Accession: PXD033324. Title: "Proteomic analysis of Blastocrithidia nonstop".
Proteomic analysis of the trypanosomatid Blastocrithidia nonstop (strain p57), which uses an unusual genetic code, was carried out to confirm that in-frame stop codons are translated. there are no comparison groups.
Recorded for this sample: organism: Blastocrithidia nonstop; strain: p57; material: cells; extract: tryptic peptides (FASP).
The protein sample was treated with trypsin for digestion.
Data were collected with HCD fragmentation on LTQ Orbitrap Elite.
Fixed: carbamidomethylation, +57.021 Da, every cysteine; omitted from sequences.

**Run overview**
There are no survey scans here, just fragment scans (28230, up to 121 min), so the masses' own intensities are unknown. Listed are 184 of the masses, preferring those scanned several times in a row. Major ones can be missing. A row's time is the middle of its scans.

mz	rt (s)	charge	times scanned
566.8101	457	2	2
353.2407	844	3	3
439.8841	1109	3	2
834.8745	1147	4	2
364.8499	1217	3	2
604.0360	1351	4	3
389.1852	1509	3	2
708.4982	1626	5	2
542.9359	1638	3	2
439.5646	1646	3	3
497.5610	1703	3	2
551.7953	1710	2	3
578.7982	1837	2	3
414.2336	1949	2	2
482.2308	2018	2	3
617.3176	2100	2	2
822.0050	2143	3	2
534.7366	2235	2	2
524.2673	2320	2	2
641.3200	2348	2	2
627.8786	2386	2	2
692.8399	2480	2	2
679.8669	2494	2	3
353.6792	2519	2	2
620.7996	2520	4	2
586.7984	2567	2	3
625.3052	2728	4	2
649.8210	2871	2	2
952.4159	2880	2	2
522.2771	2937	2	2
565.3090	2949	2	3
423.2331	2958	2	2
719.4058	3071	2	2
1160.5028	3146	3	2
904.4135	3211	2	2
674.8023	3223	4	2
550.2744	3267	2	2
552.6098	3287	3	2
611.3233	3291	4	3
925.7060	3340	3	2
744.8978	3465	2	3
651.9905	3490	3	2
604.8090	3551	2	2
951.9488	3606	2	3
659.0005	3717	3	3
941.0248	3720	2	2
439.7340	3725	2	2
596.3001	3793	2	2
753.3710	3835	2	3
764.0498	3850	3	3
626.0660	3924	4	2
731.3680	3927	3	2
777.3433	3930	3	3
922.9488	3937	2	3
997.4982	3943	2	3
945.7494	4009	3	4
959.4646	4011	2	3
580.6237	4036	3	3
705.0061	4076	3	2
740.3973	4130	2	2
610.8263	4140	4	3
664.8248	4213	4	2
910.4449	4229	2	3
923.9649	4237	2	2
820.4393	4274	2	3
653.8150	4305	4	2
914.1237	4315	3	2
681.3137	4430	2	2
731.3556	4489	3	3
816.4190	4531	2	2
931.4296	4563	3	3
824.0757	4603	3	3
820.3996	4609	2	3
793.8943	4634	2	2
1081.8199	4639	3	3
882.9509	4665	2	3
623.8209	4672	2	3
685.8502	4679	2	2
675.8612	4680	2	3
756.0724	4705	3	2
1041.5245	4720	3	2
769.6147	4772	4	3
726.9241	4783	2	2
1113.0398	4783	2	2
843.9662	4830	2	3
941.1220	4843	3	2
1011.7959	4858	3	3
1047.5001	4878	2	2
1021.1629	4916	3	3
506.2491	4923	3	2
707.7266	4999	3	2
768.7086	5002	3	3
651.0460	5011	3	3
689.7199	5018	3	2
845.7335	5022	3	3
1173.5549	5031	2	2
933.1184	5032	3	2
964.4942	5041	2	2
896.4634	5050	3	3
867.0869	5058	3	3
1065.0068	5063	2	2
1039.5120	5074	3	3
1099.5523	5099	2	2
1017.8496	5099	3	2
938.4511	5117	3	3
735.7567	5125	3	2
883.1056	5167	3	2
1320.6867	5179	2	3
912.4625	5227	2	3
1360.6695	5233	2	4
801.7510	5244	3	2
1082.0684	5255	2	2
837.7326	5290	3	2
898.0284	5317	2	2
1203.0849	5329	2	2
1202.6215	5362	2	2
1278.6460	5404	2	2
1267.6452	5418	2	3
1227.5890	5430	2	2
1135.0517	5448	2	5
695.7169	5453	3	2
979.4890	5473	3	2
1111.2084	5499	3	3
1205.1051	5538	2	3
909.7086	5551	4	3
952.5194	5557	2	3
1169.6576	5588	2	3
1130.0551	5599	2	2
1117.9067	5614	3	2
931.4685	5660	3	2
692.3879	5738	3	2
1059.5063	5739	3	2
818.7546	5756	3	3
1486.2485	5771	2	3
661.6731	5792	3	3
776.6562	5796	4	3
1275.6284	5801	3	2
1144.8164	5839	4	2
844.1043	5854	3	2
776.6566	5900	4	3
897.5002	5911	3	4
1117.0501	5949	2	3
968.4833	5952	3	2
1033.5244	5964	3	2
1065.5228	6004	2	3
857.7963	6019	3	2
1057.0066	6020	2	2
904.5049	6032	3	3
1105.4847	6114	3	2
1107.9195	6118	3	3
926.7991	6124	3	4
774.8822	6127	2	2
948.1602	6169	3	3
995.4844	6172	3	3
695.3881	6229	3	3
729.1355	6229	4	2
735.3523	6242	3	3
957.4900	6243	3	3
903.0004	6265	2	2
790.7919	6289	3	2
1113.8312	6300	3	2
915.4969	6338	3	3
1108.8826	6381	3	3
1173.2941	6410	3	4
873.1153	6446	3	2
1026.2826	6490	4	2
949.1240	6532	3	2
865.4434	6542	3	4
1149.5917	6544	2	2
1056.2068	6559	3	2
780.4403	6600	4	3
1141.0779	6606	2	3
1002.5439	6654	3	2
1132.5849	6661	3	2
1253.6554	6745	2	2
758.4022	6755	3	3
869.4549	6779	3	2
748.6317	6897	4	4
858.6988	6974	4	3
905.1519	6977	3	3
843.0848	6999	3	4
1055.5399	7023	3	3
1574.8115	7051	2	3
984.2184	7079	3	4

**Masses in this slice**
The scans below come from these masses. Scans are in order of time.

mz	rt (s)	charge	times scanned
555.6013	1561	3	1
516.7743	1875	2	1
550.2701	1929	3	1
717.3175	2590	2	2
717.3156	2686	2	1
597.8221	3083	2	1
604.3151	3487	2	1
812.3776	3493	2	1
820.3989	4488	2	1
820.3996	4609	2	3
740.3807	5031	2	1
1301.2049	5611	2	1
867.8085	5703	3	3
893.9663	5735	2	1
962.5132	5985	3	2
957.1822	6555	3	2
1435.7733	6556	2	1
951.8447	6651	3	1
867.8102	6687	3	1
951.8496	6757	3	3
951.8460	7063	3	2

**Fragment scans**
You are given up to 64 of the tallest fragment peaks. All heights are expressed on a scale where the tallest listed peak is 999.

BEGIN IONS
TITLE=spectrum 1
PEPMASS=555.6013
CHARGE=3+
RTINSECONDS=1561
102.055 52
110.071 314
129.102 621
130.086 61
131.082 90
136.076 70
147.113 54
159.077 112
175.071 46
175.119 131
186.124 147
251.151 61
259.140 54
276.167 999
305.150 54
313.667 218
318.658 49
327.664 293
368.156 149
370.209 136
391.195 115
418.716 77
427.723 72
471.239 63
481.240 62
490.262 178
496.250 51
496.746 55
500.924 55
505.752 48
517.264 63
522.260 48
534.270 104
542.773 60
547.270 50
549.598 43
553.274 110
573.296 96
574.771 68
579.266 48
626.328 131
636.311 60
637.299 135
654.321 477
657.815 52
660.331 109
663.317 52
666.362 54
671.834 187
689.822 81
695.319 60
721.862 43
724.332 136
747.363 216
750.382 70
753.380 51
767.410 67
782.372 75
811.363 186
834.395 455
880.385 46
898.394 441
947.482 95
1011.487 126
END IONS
Shortlist:
* TGKTEHLSSSM[+15.9949]VDTR	confident, 99%
Annotation: 175.119: y(1), 276.167: y(2), 391.195: y(3), 490.262: y(4), 637.299: y(5), 724.332: y(6), 811.363: y(7), 898.394: y(8), 1011.487: y(9), 574.771: y(10)++, 689.822: y(12)++, 782.372: y(14)++, 159.077: b(2), 517.264: b(5), 654.321: b(6), 327.664: b(6)++, 767.410: b(7), 427.723: b(8)++, 471.239: b(9)++, 695.319: b(13)++, 259.140: y(2)-NH3, 573.296: y(5)-CH4SO, 660.331: y(6)-CH4SO, 747.363: y(7)-CH4SO, 834.395: y(8)-CH4SO, 880.385: y(8)-H2O, 947.482: y(9)-CH4SO, 542.773: y(10)-CH4SO++, 657.815: y(12)-CH4SO++, 370.209: b(4)-H2O, 636.311: b(6)-H2O, 318.658: b(6)-H2O++, 750.382: b(7)-NH3, 418.716: b(8)-H2O++, 505.752: b(10)-H2O++, 579.266: b(11)-H2O++, 131.082: a(2), 626.328: a(6), 534.270: precursor-CH4SO+++, 549.598: precursor-H2O+++, 175.071: int. SS, 186.124: int. GK, 251.151: int. HL, 368.156: int. TEH, 481.240: int. TEHL, 496.250: int. KTEH, 102.055: immonium E, 110.071: immonium H

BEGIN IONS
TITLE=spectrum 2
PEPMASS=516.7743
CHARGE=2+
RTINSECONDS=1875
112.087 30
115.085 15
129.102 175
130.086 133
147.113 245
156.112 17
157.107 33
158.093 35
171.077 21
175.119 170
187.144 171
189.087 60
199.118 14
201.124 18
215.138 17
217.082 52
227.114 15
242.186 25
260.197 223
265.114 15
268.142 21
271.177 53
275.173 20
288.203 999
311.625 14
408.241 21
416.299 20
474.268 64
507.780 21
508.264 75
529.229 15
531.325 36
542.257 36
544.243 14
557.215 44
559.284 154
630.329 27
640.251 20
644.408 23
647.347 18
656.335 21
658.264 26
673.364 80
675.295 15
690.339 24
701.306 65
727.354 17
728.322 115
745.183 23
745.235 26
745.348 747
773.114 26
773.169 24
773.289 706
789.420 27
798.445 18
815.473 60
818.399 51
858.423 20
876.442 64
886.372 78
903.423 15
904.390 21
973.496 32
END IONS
Shortlist:
* RSVTDADIR	confident, 99%
Annotation: 175.119: y(1), 288.203: y(2), 474.268: y(4), 690.339: y(6), 876.442: y(8), 559.284: b(5), 745.348: b(7), 157.107: y(1)-H2O, 158.093: y(1)-NH3, 271.177: y(2)-NH3, 227.114: b(2)-NH3, 542.257: b(5)-NH3, 728.322: b(7)-NH3, 508.264: precursor-NH3++, 189.087: int. TD-CO, 201.124: int. VT, 217.082: int. TD, 112.087: immonium R-NH3

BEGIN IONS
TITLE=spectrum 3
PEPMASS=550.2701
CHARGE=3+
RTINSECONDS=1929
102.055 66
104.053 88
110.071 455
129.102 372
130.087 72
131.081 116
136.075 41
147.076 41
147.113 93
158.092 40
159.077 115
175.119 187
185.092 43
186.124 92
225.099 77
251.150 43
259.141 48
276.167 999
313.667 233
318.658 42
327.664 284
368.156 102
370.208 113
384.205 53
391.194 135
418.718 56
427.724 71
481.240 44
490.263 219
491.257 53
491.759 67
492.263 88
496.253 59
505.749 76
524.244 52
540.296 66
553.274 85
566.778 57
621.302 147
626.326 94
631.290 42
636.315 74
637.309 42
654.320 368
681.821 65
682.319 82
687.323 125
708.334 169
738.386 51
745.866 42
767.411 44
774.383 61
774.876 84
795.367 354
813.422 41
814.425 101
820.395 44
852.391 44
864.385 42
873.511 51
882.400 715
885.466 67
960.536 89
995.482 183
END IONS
Relative to scan 1, this peptide measures about 15.99 Da lighter. The peaks in common include scan 1's b(6), b(6)++, b(7), b(8)++, y(1), y(2), y(3) and y(4). Moved by the same mass, divided by the ion's charge: scan 1's b(13)++ to 687.323, y(5) to 621.302, y(6) to 708.334, y(7) to 795.367, y(8) to 882.400.
Shortlist:
* TGKTEHLSSSMVDTR	confident, 99%
Annotation: 175.119: y(1), 276.167: y(2), 391.194: y(3), 490.263: y(4), 621.302: y(5), 708.334: y(6), 795.367: y(7), 882.400: y(8), 995.482: y(9), 566.778: y(10)++, 681.821: y(12)++, 745.866: y(13)++, 774.383: y(14)++, 159.077: b(2), 654.320: b(6), 327.664: b(6)++, 767.411: b(7), 384.205: b(7)++, 427.724: b(8)++, 687.323: b(13)++, 158.092: y(1)-NH3, 259.141: y(2)-NH3, 864.385: y(8)-H2O, 370.208: b(4)-H2O, 636.315: b(6)-H2O, 318.658: b(6)-H2O++, 418.718: b(8)-H2O++, 505.749: b(10)-H2O++, 131.081: a(2), 626.326: a(6), 186.124: int. GK, 251.150: int. HL, 368.156: int. TEH, 481.240: int. TEHL, 496.253: int. KTEH, 102.055: immonium E, 104.053: immonium M, 110.071: immonium H, 682.319: y(12)++ M+1

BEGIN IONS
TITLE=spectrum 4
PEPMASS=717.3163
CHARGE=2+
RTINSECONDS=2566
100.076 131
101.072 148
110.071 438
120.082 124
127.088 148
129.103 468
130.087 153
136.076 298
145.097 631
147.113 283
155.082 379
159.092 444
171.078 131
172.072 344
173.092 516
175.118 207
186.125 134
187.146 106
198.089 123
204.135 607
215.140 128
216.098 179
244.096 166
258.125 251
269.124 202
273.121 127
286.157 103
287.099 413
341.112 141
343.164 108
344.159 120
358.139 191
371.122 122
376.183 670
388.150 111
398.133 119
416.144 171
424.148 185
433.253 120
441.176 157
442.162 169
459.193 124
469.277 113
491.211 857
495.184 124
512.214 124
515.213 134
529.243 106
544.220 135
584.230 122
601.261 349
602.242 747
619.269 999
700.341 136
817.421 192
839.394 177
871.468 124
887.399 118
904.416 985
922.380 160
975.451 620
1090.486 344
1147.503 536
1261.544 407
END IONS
Shortlist:
* ATNGDAWVQDGN[+0.9840]GK	confident, 98%
Annotation: 147.113: y(1), 204.135: y(2), 376.183: y(4), 491.211: y(5), 619.269: y(6), 904.416: y(8), 975.451: y(9), 1090.486: y(10), 1147.503: y(11), 1261.544: y(12), 173.092: b(2), 344.159: b(4), 129.103: y(1)-H2O, 130.087: y(1)-NH3, 186.125: y(2)-H2O, 601.261: y(6)-H2O, 602.242: y(6)-NH3, 887.399: y(8)-NH3, 155.082: b(2)-H2O, 269.124: b(3)-H2O, 441.176: b(5)-H2O, 442.162: b(5)-NH3, 512.214: b(6)-H2O, 145.097: a(2), 172.072: int. NG, 198.089: int. TN-H2O, 216.098: int. TN, 244.096: int. QD, 258.125: int. AW, 273.121: int. TNG, 286.157: int. WV, 287.099: int. NGD, 343.164: int. VQD, 358.139: int. NGDA, 388.150: int. TNGD, 416.144: int. QDGN[+0.9840], 529.243: int. WVQD, 101.072: immonium Q, 159.092: immonium W

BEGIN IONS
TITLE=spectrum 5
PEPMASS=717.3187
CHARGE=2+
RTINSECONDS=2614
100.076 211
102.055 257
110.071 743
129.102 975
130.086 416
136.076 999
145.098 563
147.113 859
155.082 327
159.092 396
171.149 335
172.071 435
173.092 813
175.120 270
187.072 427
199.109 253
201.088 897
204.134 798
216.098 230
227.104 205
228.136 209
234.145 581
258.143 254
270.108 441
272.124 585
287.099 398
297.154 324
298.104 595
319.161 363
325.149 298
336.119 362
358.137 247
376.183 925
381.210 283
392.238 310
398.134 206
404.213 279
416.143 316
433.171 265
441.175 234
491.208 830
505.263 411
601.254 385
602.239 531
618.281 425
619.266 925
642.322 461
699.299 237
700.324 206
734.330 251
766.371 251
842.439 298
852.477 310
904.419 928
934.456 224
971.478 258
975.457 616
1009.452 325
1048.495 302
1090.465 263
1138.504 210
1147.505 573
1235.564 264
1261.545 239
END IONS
Same precursor as scan 4. The peaks in common include that scan's y(2), y(4), y(5), y(6), y(8), y(9), y(11) and y(12).
Shortlist:
* ATNGDAWVQDGN[+0.9840]GK	confident, 98%
Annotation: 147.113: y(1), 204.134: y(2), 319.161: y(3), 376.183: y(4), 491.208: y(5), 619.266: y(6), 904.419: y(8), 975.457: y(9), 1147.505: y(11), 1261.545: y(12), 173.092: b(2), 129.102: y(1)-H2O, 130.086: y(1)-NH3, 601.254: y(6)-H2O, 602.239: y(6)-NH3, 700.324: y(7)-H2O, 155.082: b(2)-H2O, 270.108: b(3)-NH3, 441.175: b(5)-H2O, 145.098: a(2), 172.071: int. NG, 187.072: int. DA, 216.098: int. TN, 228.136: int. VQ, 287.099: int. NGD, 358.137: int. NGDA, 416.143: int. QDGN[+0.9840], 159.092: immonium W

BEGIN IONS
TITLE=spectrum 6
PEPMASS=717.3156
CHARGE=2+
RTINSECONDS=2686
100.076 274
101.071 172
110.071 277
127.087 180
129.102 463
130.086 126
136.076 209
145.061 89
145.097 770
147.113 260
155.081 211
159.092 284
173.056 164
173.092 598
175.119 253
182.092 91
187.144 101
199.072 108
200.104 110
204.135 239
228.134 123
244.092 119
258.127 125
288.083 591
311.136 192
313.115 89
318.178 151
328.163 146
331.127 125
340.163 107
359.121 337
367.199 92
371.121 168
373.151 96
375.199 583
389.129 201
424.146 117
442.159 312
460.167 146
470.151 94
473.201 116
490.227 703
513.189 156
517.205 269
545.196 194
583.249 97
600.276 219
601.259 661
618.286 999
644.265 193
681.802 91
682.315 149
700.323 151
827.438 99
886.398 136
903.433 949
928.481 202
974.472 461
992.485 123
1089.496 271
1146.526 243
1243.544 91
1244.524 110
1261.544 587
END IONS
The same precursor as scan 4, but 2 min later. A modification may sit on another residue here, which would move the fragments between the two sites. The peaks in common include scan 4's b(2), y(1), y(2) and y(12).
Shortlist:
* ATN[+0.9840]GDAWVQDGNGK	confident, 99%
Annotation: 147.113: y(1), 204.135: y(2), 318.178: y(3), 375.199: y(4), 490.227: y(5), 618.286: y(6), 903.433: y(8), 974.472: y(9), 1089.496: y(10), 1146.526: y(11), 1261.544: y(12), 681.802: y(13)++, 173.092: b(2), 460.167: b(5), 129.102: y(1)-H2O, 130.086: y(1)-NH3, 473.201: y(5)-NH3, 600.276: y(6)-H2O, 601.259: y(6)-NH3, 700.323: y(7)-NH3, 886.398: y(8)-NH3, 1243.544: y(12)-H2O, 1244.524: y(12)-NH3, 155.081: b(2)-H2O, 442.159: b(5)-H2O, 513.189: b(6)-H2O, 145.097: a(2), 145.061: int. N[+0.9840]G-CO, 173.056: int. N[+0.9840]G, 228.134: int. VQ, 244.092: int. QD, 288.083: int. N[+0.9840]GD, 359.121: int. N[+0.9840]GDA, 373.151: int. DAW, 389.129: int. TN[+0.9840]GD, 101.071: immonium Q, 159.092: immonium W

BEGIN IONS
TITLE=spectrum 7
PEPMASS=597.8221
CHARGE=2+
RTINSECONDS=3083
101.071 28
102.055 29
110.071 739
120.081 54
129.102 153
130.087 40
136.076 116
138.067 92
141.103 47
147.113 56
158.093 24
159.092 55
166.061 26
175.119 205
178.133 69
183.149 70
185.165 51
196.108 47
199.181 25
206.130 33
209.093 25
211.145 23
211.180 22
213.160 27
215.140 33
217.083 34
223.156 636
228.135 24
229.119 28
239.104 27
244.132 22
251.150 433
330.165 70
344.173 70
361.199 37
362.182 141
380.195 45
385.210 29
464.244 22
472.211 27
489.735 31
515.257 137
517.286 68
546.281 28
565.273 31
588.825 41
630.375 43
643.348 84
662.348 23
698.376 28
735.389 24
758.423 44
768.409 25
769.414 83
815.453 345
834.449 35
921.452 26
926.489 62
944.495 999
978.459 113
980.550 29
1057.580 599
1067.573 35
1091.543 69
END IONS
Shortlist:
* HLEGQLGVWR	confident, 99%
Annotation: 175.119: y(1), 361.199: y(2), 517.286: y(4), 630.375: y(5), 758.423: y(6), 815.453: y(7), 944.495: y(8), 1057.580: y(9), 251.150: b(2), 380.195: b(3), 565.273: b(5), 834.449: b(8), 158.093: y(1)-NH3, 344.173: y(2)-NH3, 926.489: y(8)-H2O, 464.244: y(8)-NH3++, 362.182: b(3)-H2O, 223.156: a(2), 588.825: precursor-H2O++, 101.071: immonium Q, 102.055: immonium E, 110.071: immonium H, 159.092: immonium W

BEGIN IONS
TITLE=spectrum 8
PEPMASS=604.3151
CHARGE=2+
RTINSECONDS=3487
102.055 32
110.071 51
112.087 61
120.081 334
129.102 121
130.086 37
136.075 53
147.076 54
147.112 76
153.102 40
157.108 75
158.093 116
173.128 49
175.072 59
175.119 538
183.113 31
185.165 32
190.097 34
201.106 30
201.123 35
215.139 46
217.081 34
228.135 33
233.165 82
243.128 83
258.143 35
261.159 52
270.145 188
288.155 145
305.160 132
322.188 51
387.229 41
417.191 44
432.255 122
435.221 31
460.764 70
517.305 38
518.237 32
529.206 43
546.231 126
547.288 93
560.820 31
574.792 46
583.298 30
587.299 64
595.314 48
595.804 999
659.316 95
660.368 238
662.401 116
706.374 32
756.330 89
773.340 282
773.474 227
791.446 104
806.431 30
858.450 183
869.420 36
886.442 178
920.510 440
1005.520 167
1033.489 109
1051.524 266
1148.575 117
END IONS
Shortlist:
* RMEELNIFR	probable, 90%
Annotation: 175.119: y(1), 322.188: y(2), 662.401: y(5), 791.446: y(6), 1051.524: y(8), 417.191: b(3), 546.231: b(4), 659.316: b(5), 886.442: b(7), 157.108: y(1)-H2O, 158.093: y(1)-NH3, 305.160: y(2)-NH3, 529.206: b(4)-NH3, 756.330: b(6)-NH3, 869.420: b(7)-NH3, 435.221: b(7)-NH3++, 518.237: a(4), 858.450: a(7), 595.314: precursor-H2O++, 595.804: precursor-NH3++, 228.135: int. LN, 233.165: int. IF-CO, 261.159: int. IF, 102.055: immonium E, 112.087: immonium R-NH3, 120.081: immonium F

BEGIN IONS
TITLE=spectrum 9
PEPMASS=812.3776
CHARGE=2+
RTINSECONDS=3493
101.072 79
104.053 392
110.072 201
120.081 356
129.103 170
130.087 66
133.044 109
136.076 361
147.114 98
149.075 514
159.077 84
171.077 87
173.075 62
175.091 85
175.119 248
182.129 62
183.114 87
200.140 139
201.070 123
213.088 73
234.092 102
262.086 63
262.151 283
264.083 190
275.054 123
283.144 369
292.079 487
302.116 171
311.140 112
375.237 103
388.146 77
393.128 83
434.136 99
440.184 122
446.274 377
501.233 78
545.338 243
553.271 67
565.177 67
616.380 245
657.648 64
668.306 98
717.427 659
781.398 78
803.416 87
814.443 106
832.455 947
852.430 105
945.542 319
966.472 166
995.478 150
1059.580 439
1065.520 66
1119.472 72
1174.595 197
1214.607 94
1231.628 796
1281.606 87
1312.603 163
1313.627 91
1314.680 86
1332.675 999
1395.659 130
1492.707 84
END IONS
Shortlist:
* MCTGDNIDTAVAISR	possible, 50%
* MCTGDNLDTAVAISR	possible, 50%
The I/L forms fit the peaks equally well.
Annotation (first sequence): 175.119: y(1), 262.151: y(2), 375.237: y(3), 446.274: y(4), 545.338: y(5), 616.380: y(6), 717.427: y(7), 832.455: y(8), 945.542: y(9), 1059.580: y(10), 1174.595: y(11), 1231.628: y(12), 1332.675: y(13), 1492.707: y(14), 292.079: b(2), 393.128: b(3), 565.177: b(5), 814.443: y(8)-H2O, 1214.607: y(12)-NH3, 1314.680: y(13)-H2O, 264.083: a(2), 159.077: int. TG, 234.092: int. CT-CO, 262.086: int. CT, 388.146: int. TGDN, 434.136: int. CTGD, 104.053: immonium M, 133.044: immonium C(cam)

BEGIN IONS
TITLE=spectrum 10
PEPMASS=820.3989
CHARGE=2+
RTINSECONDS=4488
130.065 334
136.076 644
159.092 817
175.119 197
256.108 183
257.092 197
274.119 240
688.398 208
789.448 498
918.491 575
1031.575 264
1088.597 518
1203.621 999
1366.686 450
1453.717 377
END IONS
Shortlist:
* WSYDGLETSEIALR	confident, 99%
Annotation: 175.119: y(1), 688.398: y(6), 789.448: y(7), 918.491: y(8), 1031.575: y(9), 1088.597: y(10), 1203.621: y(11), 1366.686: y(12), 1453.717: y(13), 274.119: b(2), 256.108: b(2)-H2O, 136.076: immonium Y, 159.092: immonium W

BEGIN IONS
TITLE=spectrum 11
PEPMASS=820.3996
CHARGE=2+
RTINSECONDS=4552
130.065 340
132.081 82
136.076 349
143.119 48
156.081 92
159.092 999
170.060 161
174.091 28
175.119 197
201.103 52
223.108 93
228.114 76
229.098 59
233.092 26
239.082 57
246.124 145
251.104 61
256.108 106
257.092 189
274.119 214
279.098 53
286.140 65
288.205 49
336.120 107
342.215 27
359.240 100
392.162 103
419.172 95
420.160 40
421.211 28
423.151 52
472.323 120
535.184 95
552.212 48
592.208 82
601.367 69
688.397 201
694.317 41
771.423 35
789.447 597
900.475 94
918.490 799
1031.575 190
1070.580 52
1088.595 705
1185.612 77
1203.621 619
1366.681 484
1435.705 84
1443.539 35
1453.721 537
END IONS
Same precursor as scan 10. The peaks in common include that scan's y(6), y(7), y(8), y(9), y(10), y(11), y(12) and y(13).
Shortlist:
* WSYDGLETSEIALR	confident, 99%
Annotation: 175.119: y(1), 288.205: y(2), 359.240: y(3), 472.323: y(4), 601.367: y(5), 688.397: y(6), 789.447: y(7), 918.490: y(8), 1031.575: y(9), 1088.595: y(10), 1203.621: y(11), 1366.681: y(12), 1453.721: y(13), 274.119: b(2), 552.212: b(4), 342.215: y(3)-NH3, 900.475: y(8)-H2O, 1070.580: y(10)-H2O, 1185.612: y(11)-H2O, 1435.705: y(13)-H2O, 256.108: b(2)-H2O, 419.172: b(3)-H2O, 246.124: a(2), 223.108: int. SY-CO, 233.092: int. SY-H2O, 251.104: int. SY, 279.098: int. YD, 286.140: int. DGL, 336.120: int. YDG, 423.151: int. SYDG, 136.076: immonium Y, 159.092: immonium W

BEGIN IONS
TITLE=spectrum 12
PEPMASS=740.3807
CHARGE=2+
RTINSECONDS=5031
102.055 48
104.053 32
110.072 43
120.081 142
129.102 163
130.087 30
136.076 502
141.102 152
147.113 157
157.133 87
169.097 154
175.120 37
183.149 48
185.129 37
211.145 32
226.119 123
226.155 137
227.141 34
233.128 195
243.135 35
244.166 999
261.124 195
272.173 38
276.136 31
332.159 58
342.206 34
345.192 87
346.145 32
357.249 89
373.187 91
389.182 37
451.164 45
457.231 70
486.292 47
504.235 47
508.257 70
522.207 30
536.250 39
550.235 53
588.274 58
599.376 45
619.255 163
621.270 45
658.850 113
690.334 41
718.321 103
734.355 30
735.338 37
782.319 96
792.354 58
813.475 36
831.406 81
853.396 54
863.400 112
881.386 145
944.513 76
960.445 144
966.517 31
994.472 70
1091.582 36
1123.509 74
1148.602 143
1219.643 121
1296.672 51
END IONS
Shortlist:
* YPAGFMDVIEIPK	confident, 99%
Annotation: 147.113: y(1), 244.166: y(2), 357.249: y(3), 486.292: y(4), 599.376: y(5), 813.475: y(7), 944.513: y(8), 1091.582: y(9), 1148.602: y(10), 1219.643: y(11), 658.850: y(12)++, 261.124: b(2), 332.159: b(3), 389.182: b(4), 536.250: b(5), 782.319: b(7), 881.386: b(8), 994.472: b(9), 1123.509: b(10), 129.102: y(1)-H2O, 130.087: y(1)-NH3, 226.155: y(2)-H2O, 227.141: y(2)-NH3, 233.128: a(2), 508.257: a(5), 853.396: a(8), 141.102: int. PA-CO, 169.097: int. PA, 183.149: int. IP-CO, 211.145: int. IP, 226.119: int. PAG, 243.135: int. IE, 276.136: int. AGF, 346.145: int. MDV, 373.187: int. PAGF, 451.164: int. GFMD, 457.231: int. DVIE, 619.255: int. PAGFMD, 102.055: immonium E, 104.053: immonium M, 120.081: immonium F, 136.076: immonium Y

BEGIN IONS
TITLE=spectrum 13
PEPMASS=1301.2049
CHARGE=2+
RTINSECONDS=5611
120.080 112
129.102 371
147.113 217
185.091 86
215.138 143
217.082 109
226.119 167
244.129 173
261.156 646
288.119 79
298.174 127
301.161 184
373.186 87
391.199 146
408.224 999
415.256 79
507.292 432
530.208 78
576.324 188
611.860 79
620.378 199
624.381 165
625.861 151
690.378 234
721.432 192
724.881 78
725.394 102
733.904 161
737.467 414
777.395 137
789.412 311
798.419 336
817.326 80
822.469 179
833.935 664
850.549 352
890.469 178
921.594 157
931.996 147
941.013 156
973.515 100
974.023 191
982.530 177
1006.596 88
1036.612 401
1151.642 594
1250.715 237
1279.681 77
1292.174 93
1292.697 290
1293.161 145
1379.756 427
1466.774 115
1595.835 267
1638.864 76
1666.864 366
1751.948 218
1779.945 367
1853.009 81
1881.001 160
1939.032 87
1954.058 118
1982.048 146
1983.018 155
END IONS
Shortlist:
* SGRPLLIIADDVESEALTTLVFNK	confident, 99%
Annotation: 147.113: y(1), 261.156: y(2), 408.224: y(3), 507.292: y(4), 620.378: y(5), 721.432: y(6), 822.469: y(7), 1006.596: y(9), 301.161: b(3), 624.381: b(6), 737.467: b(7), 850.549: b(8), 921.594: b(9), 1036.612: b(10), 1151.642: b(11), 1250.715: b(12), 625.861: b(12)++, 1379.756: b(13), 690.378: b(13)++, 1466.774: b(14), 733.904: b(14)++, 1595.835: b(15), 798.419: b(15)++, 1666.864: b(16), 833.935: b(16)++, 1779.945: b(17), 890.469: b(17)++, 1881.001: b(18), 941.013: b(18)++, 1982.048: b(19), 129.102: y(1)-H2O, 244.129: y(2)-NH3, 391.199: y(3)-NH3, 724.881: b(14)-H2O++, 725.394: b(14)-NH3++, 789.412: b(15)-H2O++, 931.996: b(18)-H2O++, 982.530: b(19)-H2O++, 1638.864: a(16), 1751.948: a(17), 1853.009: a(18), 1954.058: a(19), 1292.697: precursor-NH3++, 215.138: int. LT, 217.082: int. ES, 288.119: int. SEA, 415.256: int. TTLV, 120.080: immonium F

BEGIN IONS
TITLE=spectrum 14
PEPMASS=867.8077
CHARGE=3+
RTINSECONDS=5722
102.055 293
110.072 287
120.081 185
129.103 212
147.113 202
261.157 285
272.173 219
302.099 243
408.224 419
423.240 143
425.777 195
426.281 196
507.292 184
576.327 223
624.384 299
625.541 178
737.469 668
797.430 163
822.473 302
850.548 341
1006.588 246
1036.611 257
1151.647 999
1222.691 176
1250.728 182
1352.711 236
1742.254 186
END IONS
The same neutral mass as scan 13, at another charge, but 2 min later. The peaks in common include that scan's b(11), b(12), y(1), y(2), y(3), y(4), y(7) and y(9).
Shortlist:
* SGRPLLIIADDVESEALTTLVFNK	confident, 99%
Annotation: 147.113: y(1), 261.157: y(2), 408.224: y(3), 507.292: y(4), 822.473: y(7), 1006.588: y(9), 1222.691: y(11), 624.384: b(6), 737.469: b(7), 850.548: b(8), 425.777: b(8)++, 1036.611: b(10), 1151.647: b(11), 576.327: b(11)++, 1250.728: b(12), 129.103: y(1)-H2O, 302.099: int. ADD, 102.055: immonium E, 120.081: immonium F, 426.281: b(8)++ M+1

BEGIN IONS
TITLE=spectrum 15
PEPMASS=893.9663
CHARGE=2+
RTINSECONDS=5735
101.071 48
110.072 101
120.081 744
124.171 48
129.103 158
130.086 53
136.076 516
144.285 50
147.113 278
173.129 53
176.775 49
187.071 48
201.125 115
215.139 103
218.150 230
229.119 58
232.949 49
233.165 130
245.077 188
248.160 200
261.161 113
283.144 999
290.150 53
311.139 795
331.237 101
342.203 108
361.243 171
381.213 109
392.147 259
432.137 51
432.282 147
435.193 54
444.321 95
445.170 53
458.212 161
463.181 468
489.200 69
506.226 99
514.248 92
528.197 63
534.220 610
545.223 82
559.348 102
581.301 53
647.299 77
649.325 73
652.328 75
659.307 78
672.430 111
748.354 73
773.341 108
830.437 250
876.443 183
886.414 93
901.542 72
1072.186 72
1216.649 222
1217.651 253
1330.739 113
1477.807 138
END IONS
Shortlist:
* FYFLSNDDLLDLLAK	possible, 50%
* FYFLSNDDLLDILAK	possible, 50%
The I/L forms fit the peaks equally well.
Annotation (first sequence): 147.113: y(1), 218.150: y(2), 331.237: y(3), 444.321: y(4), 559.348: y(5), 672.430: y(6), 1216.649: y(11), 311.139: b(2), 458.212: b(3), 129.103: y(1)-H2O, 130.086: y(1)-NH3, 201.125: y(2)-NH3, 283.144: a(2), 229.119: int. DL, 233.165: int. FL-CO, 261.161: int. FL, 342.203: int. DLL, 432.137: int. SNDD, 120.081: immonium F, 136.076: immonium Y, 1217.651: y(11) M+1

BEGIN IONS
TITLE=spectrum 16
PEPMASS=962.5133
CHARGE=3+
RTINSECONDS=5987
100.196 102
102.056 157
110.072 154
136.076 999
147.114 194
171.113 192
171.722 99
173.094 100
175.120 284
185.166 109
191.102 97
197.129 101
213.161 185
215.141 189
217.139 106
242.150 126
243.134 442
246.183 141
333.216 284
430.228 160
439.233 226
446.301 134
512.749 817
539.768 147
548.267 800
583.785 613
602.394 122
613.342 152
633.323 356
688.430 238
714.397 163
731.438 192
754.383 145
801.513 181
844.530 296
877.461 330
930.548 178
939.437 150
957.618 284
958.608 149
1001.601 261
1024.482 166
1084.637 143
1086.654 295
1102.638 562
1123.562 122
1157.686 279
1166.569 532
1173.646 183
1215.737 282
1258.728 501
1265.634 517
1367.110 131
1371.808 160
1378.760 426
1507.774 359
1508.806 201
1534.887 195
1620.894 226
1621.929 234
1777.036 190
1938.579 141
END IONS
Shortlist:
* RIGASGAVYM[+15.9949]AAVLEYLTAELLELSVK via the M+2 peak	probable, 85%
Annotation: 147.114: y(1), 246.183: y(2), 333.216: y(3), 446.301: y(4), 688.430: y(6), 801.513: y(7), 930.548: y(8), 1001.601: y(9), 1102.638: y(10), 1215.737: y(11), 1620.894: y(14), 613.342: b(7), 215.141: y(4)-NH3++, 1084.637: y(10)-H2O, 242.150: int. IGA, 102.056: immonium E, 136.076: immonium Y

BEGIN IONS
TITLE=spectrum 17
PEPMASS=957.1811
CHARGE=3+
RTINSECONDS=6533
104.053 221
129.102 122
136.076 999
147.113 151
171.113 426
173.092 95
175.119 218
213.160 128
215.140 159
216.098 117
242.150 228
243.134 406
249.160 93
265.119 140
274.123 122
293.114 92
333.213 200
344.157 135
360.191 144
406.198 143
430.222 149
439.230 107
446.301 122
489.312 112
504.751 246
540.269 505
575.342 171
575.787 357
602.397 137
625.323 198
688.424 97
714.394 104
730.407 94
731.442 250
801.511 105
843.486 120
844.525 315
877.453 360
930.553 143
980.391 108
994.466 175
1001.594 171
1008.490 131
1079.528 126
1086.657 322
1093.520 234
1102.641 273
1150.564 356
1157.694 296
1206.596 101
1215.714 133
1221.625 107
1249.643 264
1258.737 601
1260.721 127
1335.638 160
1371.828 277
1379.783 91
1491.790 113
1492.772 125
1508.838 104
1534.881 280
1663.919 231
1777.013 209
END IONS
Shortlist: no reliable match

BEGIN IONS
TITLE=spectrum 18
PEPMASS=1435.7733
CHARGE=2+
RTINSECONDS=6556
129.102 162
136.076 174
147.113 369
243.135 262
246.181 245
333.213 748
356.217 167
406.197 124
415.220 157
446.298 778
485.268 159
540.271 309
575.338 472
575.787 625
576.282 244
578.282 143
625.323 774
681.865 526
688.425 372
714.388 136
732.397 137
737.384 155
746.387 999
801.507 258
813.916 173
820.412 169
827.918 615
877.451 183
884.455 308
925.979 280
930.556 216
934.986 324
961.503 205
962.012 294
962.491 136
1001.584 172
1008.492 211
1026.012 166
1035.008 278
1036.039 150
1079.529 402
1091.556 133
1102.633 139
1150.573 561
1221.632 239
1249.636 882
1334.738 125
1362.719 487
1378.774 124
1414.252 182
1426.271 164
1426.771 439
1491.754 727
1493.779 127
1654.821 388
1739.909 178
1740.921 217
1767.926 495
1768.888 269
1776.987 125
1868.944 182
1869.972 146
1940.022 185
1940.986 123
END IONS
Shortlist:
* RIGASGAVYMAAVLEYLTAELLELSVK via the M+3 peak	possible, 60%
* RIGAAGAVYMTAVVEYLTAELLELSVK via the M+3 peak	unlikely, 30%
The evidence is split between these peptides.
Annotation (first sequence): 147.113: y(1), 246.181: y(2), 333.213: y(3), 446.298: y(4), 575.338: y(5), 688.425: y(6), 801.507: y(7), 930.556: y(8), 1001.584: y(9), 1102.633: y(10), 1378.774: y(12), 129.102: y(1)-H2O, 356.217: int. ELL, 406.197: int. LEY, 415.220: int. LTAE, 136.076: immonium Y

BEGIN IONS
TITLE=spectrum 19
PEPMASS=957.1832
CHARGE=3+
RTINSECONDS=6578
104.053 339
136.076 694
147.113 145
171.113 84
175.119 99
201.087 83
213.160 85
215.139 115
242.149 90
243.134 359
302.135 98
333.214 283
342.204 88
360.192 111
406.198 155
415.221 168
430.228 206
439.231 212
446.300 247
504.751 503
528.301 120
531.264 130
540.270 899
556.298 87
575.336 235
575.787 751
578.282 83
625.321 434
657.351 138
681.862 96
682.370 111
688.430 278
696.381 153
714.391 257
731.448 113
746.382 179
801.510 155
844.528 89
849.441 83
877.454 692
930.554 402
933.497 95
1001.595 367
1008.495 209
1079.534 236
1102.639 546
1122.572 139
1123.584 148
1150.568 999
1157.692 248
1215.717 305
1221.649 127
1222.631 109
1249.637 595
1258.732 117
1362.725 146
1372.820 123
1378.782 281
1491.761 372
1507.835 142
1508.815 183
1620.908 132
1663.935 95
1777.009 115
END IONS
Shortlist:
* RIGASGAVYMAAVLEYLTAELLELSVK via the M+2 peak	probable, 90%
Annotation: 147.113: y(1), 333.214: y(3), 446.300: y(4), 575.336: y(5), 688.430: y(6), 801.510: y(7), 930.554: y(8), 1001.595: y(9), 1102.639: y(10), 1215.717: y(11), 1378.782: y(12), 1507.835: y(13), 1620.908: y(14), 215.139: y(4)-NH3++, 242.149: int. IGA, 302.135: int. TAE, 342.204: int. VLE, 406.198: int. LEY, 415.221: int. LTAE, 104.053: immonium M, 136.076: immonium Y

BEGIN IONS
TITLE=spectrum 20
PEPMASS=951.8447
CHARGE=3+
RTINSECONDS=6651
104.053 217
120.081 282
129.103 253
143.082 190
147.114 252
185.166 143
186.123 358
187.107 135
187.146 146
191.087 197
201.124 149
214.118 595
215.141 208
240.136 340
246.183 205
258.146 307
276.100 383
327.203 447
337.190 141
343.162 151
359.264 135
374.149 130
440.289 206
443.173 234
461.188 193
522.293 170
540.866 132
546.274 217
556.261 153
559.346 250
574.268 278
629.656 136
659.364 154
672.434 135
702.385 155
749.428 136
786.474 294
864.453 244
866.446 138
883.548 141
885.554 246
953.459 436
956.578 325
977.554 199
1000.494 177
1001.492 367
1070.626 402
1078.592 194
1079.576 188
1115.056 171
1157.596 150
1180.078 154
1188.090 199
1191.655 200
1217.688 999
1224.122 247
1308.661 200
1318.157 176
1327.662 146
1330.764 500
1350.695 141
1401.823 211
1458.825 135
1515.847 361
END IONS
Shortlist:
* NVLIFDLGGGTFDVTLLTIDGGIFEVK	probable, 90%
Annotation: 147.114: y(1), 246.183: y(2), 522.293: y(4), 749.428: y(7), 864.453: y(8), 977.554: y(9), 1078.592: y(10), 1191.655: y(11), 214.118: b(2), 327.203: b(3), 440.289: b(4), 702.385: b(6), 129.103: y(1)-H2O, 186.123: a(2), 343.162: int. DLGG, 120.081: immonium F

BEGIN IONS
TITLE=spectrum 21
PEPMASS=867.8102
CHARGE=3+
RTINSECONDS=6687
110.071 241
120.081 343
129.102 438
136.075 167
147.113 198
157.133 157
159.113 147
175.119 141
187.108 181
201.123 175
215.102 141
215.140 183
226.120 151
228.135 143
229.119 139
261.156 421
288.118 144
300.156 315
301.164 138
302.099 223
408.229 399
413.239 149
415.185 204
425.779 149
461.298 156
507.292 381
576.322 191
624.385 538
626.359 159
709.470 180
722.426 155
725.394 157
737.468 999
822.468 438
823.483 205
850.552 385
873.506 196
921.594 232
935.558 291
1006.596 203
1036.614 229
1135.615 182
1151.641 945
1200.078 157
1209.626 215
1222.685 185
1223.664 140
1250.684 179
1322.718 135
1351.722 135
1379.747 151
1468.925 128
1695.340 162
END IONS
The same precursor as scan 14, but 16 min later. The peaks in common include that scan's b(11)++, y(1), y(2), y(3), y(4), y(7), y(9) and y(11).
Shortlist:
* SGRPLLIIADDVESEALTTLVFNK	confident, 99%
Annotation: 147.113: y(1), 261.156: y(2), 408.229: y(3), 507.292: y(4), 822.468: y(7), 935.558: y(8), 1006.596: y(9), 1222.685: y(11), 1351.722: y(12), 301.164: b(3), 624.385: b(6), 737.468: b(7), 850.552: b(8), 425.779: b(8)++, 921.594: b(9), 461.298: b(9)++, 1036.614: b(10), 1151.641: b(11), 576.322: b(11)++, 1379.747: b(13), 129.102: y(1)-H2O, 725.394: b(14)-NH3++, 709.470: a(7), 187.108: int. DV-CO, 201.123: int. VE-CO, 215.102: int. DV, 215.140: int. LT, 229.119: int. VE, 288.118: int. SEA, 300.156: int. IAD, 302.099: int. ADD, 413.239: int. IIAD, 415.185: int. IADD, 120.081: immonium F

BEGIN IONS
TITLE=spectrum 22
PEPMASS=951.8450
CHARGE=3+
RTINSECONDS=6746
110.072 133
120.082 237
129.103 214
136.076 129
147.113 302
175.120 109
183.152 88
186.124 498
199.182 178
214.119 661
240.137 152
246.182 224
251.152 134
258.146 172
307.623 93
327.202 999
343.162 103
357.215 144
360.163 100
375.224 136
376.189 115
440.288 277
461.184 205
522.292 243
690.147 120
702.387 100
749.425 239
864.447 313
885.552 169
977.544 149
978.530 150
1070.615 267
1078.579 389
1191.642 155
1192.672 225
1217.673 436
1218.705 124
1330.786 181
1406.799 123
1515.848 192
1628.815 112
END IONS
The same precursor as scan 20, but 2 min later. Shared peaks include scan 20's b(4), b(6), y(1), y(2), y(4), y(7), y(8) and y(10).
Shortlist:
* NVLIFDLGGGTFDVTLLTIDGGIFEVK	confident, 99%
Annotation: 147.113: y(1), 246.182: y(2), 375.224: y(3), 522.292: y(4), 749.425: y(7), 864.447: y(8), 1078.579: y(10), 214.119: b(2), 327.202: b(3), 440.288: b(4), 702.387: b(6), 129.103: y(1)-H2O, 357.215: y(3)-H2O, 186.124: a(2), 343.162: int. DLGG, 376.189: int. IFD, 120.082: immonium F

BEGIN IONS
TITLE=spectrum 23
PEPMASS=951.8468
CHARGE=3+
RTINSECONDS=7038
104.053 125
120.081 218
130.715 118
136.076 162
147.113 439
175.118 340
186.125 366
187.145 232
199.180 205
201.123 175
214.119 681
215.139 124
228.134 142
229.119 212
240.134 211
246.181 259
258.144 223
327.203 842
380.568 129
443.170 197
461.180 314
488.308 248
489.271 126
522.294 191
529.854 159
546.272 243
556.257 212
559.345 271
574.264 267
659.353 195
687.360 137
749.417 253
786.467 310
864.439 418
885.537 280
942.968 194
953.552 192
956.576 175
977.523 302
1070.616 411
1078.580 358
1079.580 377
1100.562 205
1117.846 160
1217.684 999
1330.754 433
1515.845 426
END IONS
Same precursor as scan 22, but 5 min later. Shared peaks include that scan's b(2), b(3), y(1), y(2), y(4), y(7), y(8) and y(10).
Shortlist:
* NVLIFDLGGGTFDVTLLTIDGGIFEVK	probable, 90%
Annotation: 147.113: y(1), 246.181: y(2), 522.294: y(4), 749.417: y(7), 864.439: y(8), 977.523: y(9), 489.271: y(9)++, 1078.580: y(10), 214.119: b(2), 327.203: b(3), 186.125: a(2), 228.134: int. LGG, 120.081: immonium F, 1079.580: y(10) M+1

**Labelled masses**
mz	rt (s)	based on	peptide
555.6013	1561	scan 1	TGKTEHLSSSM[+15.9949]VDTR
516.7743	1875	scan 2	RSVTDADIR
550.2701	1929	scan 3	TGKTEHLSSSMVDTR
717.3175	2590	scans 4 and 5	ATNGDAWVQDGN[+0.9840]GK
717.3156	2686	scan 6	ATN[+0.9840]GDAWVQDGNGK
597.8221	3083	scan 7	HLEGQLGVWR
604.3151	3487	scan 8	RMEELNIFR
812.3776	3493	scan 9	MCTGDNIDTAVAISR (I or L uncertain)
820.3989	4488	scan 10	WSYDGLETSEIALR
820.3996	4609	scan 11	WSYDGLETSEIALR
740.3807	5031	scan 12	YPAGFMDVIEIPK
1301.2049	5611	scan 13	SGRPLLIIADDVESEALTTLVFNK
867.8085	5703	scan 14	SGRPLLIIADDVESEALTTLVFNK
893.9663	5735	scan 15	FYFLSNDDLLDLLAK (I or L uncertain)
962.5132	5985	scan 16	RIGASGAVYM[+15.9949]AAVLEYLTAELLELSVK via the M+2 peak
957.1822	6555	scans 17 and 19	RIGASGAVYMAAVLEYLTAELLELSVK via the M+2 peak
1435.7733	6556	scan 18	RIGASGAVYMAAVLEYLTAELLELSVK via the M+3 peak (uncertain)
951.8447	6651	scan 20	NVLIFDLGGGTFDVTLLTIDGGIFEVK
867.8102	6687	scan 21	SGRPLLIIADDVESEALTTLVFNK
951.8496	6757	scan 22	NVLIFDLGGGTFDVTLLTIDGGIFEVK
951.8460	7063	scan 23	NVLIFDLGGGTFDVTLLTIDGGIFEVK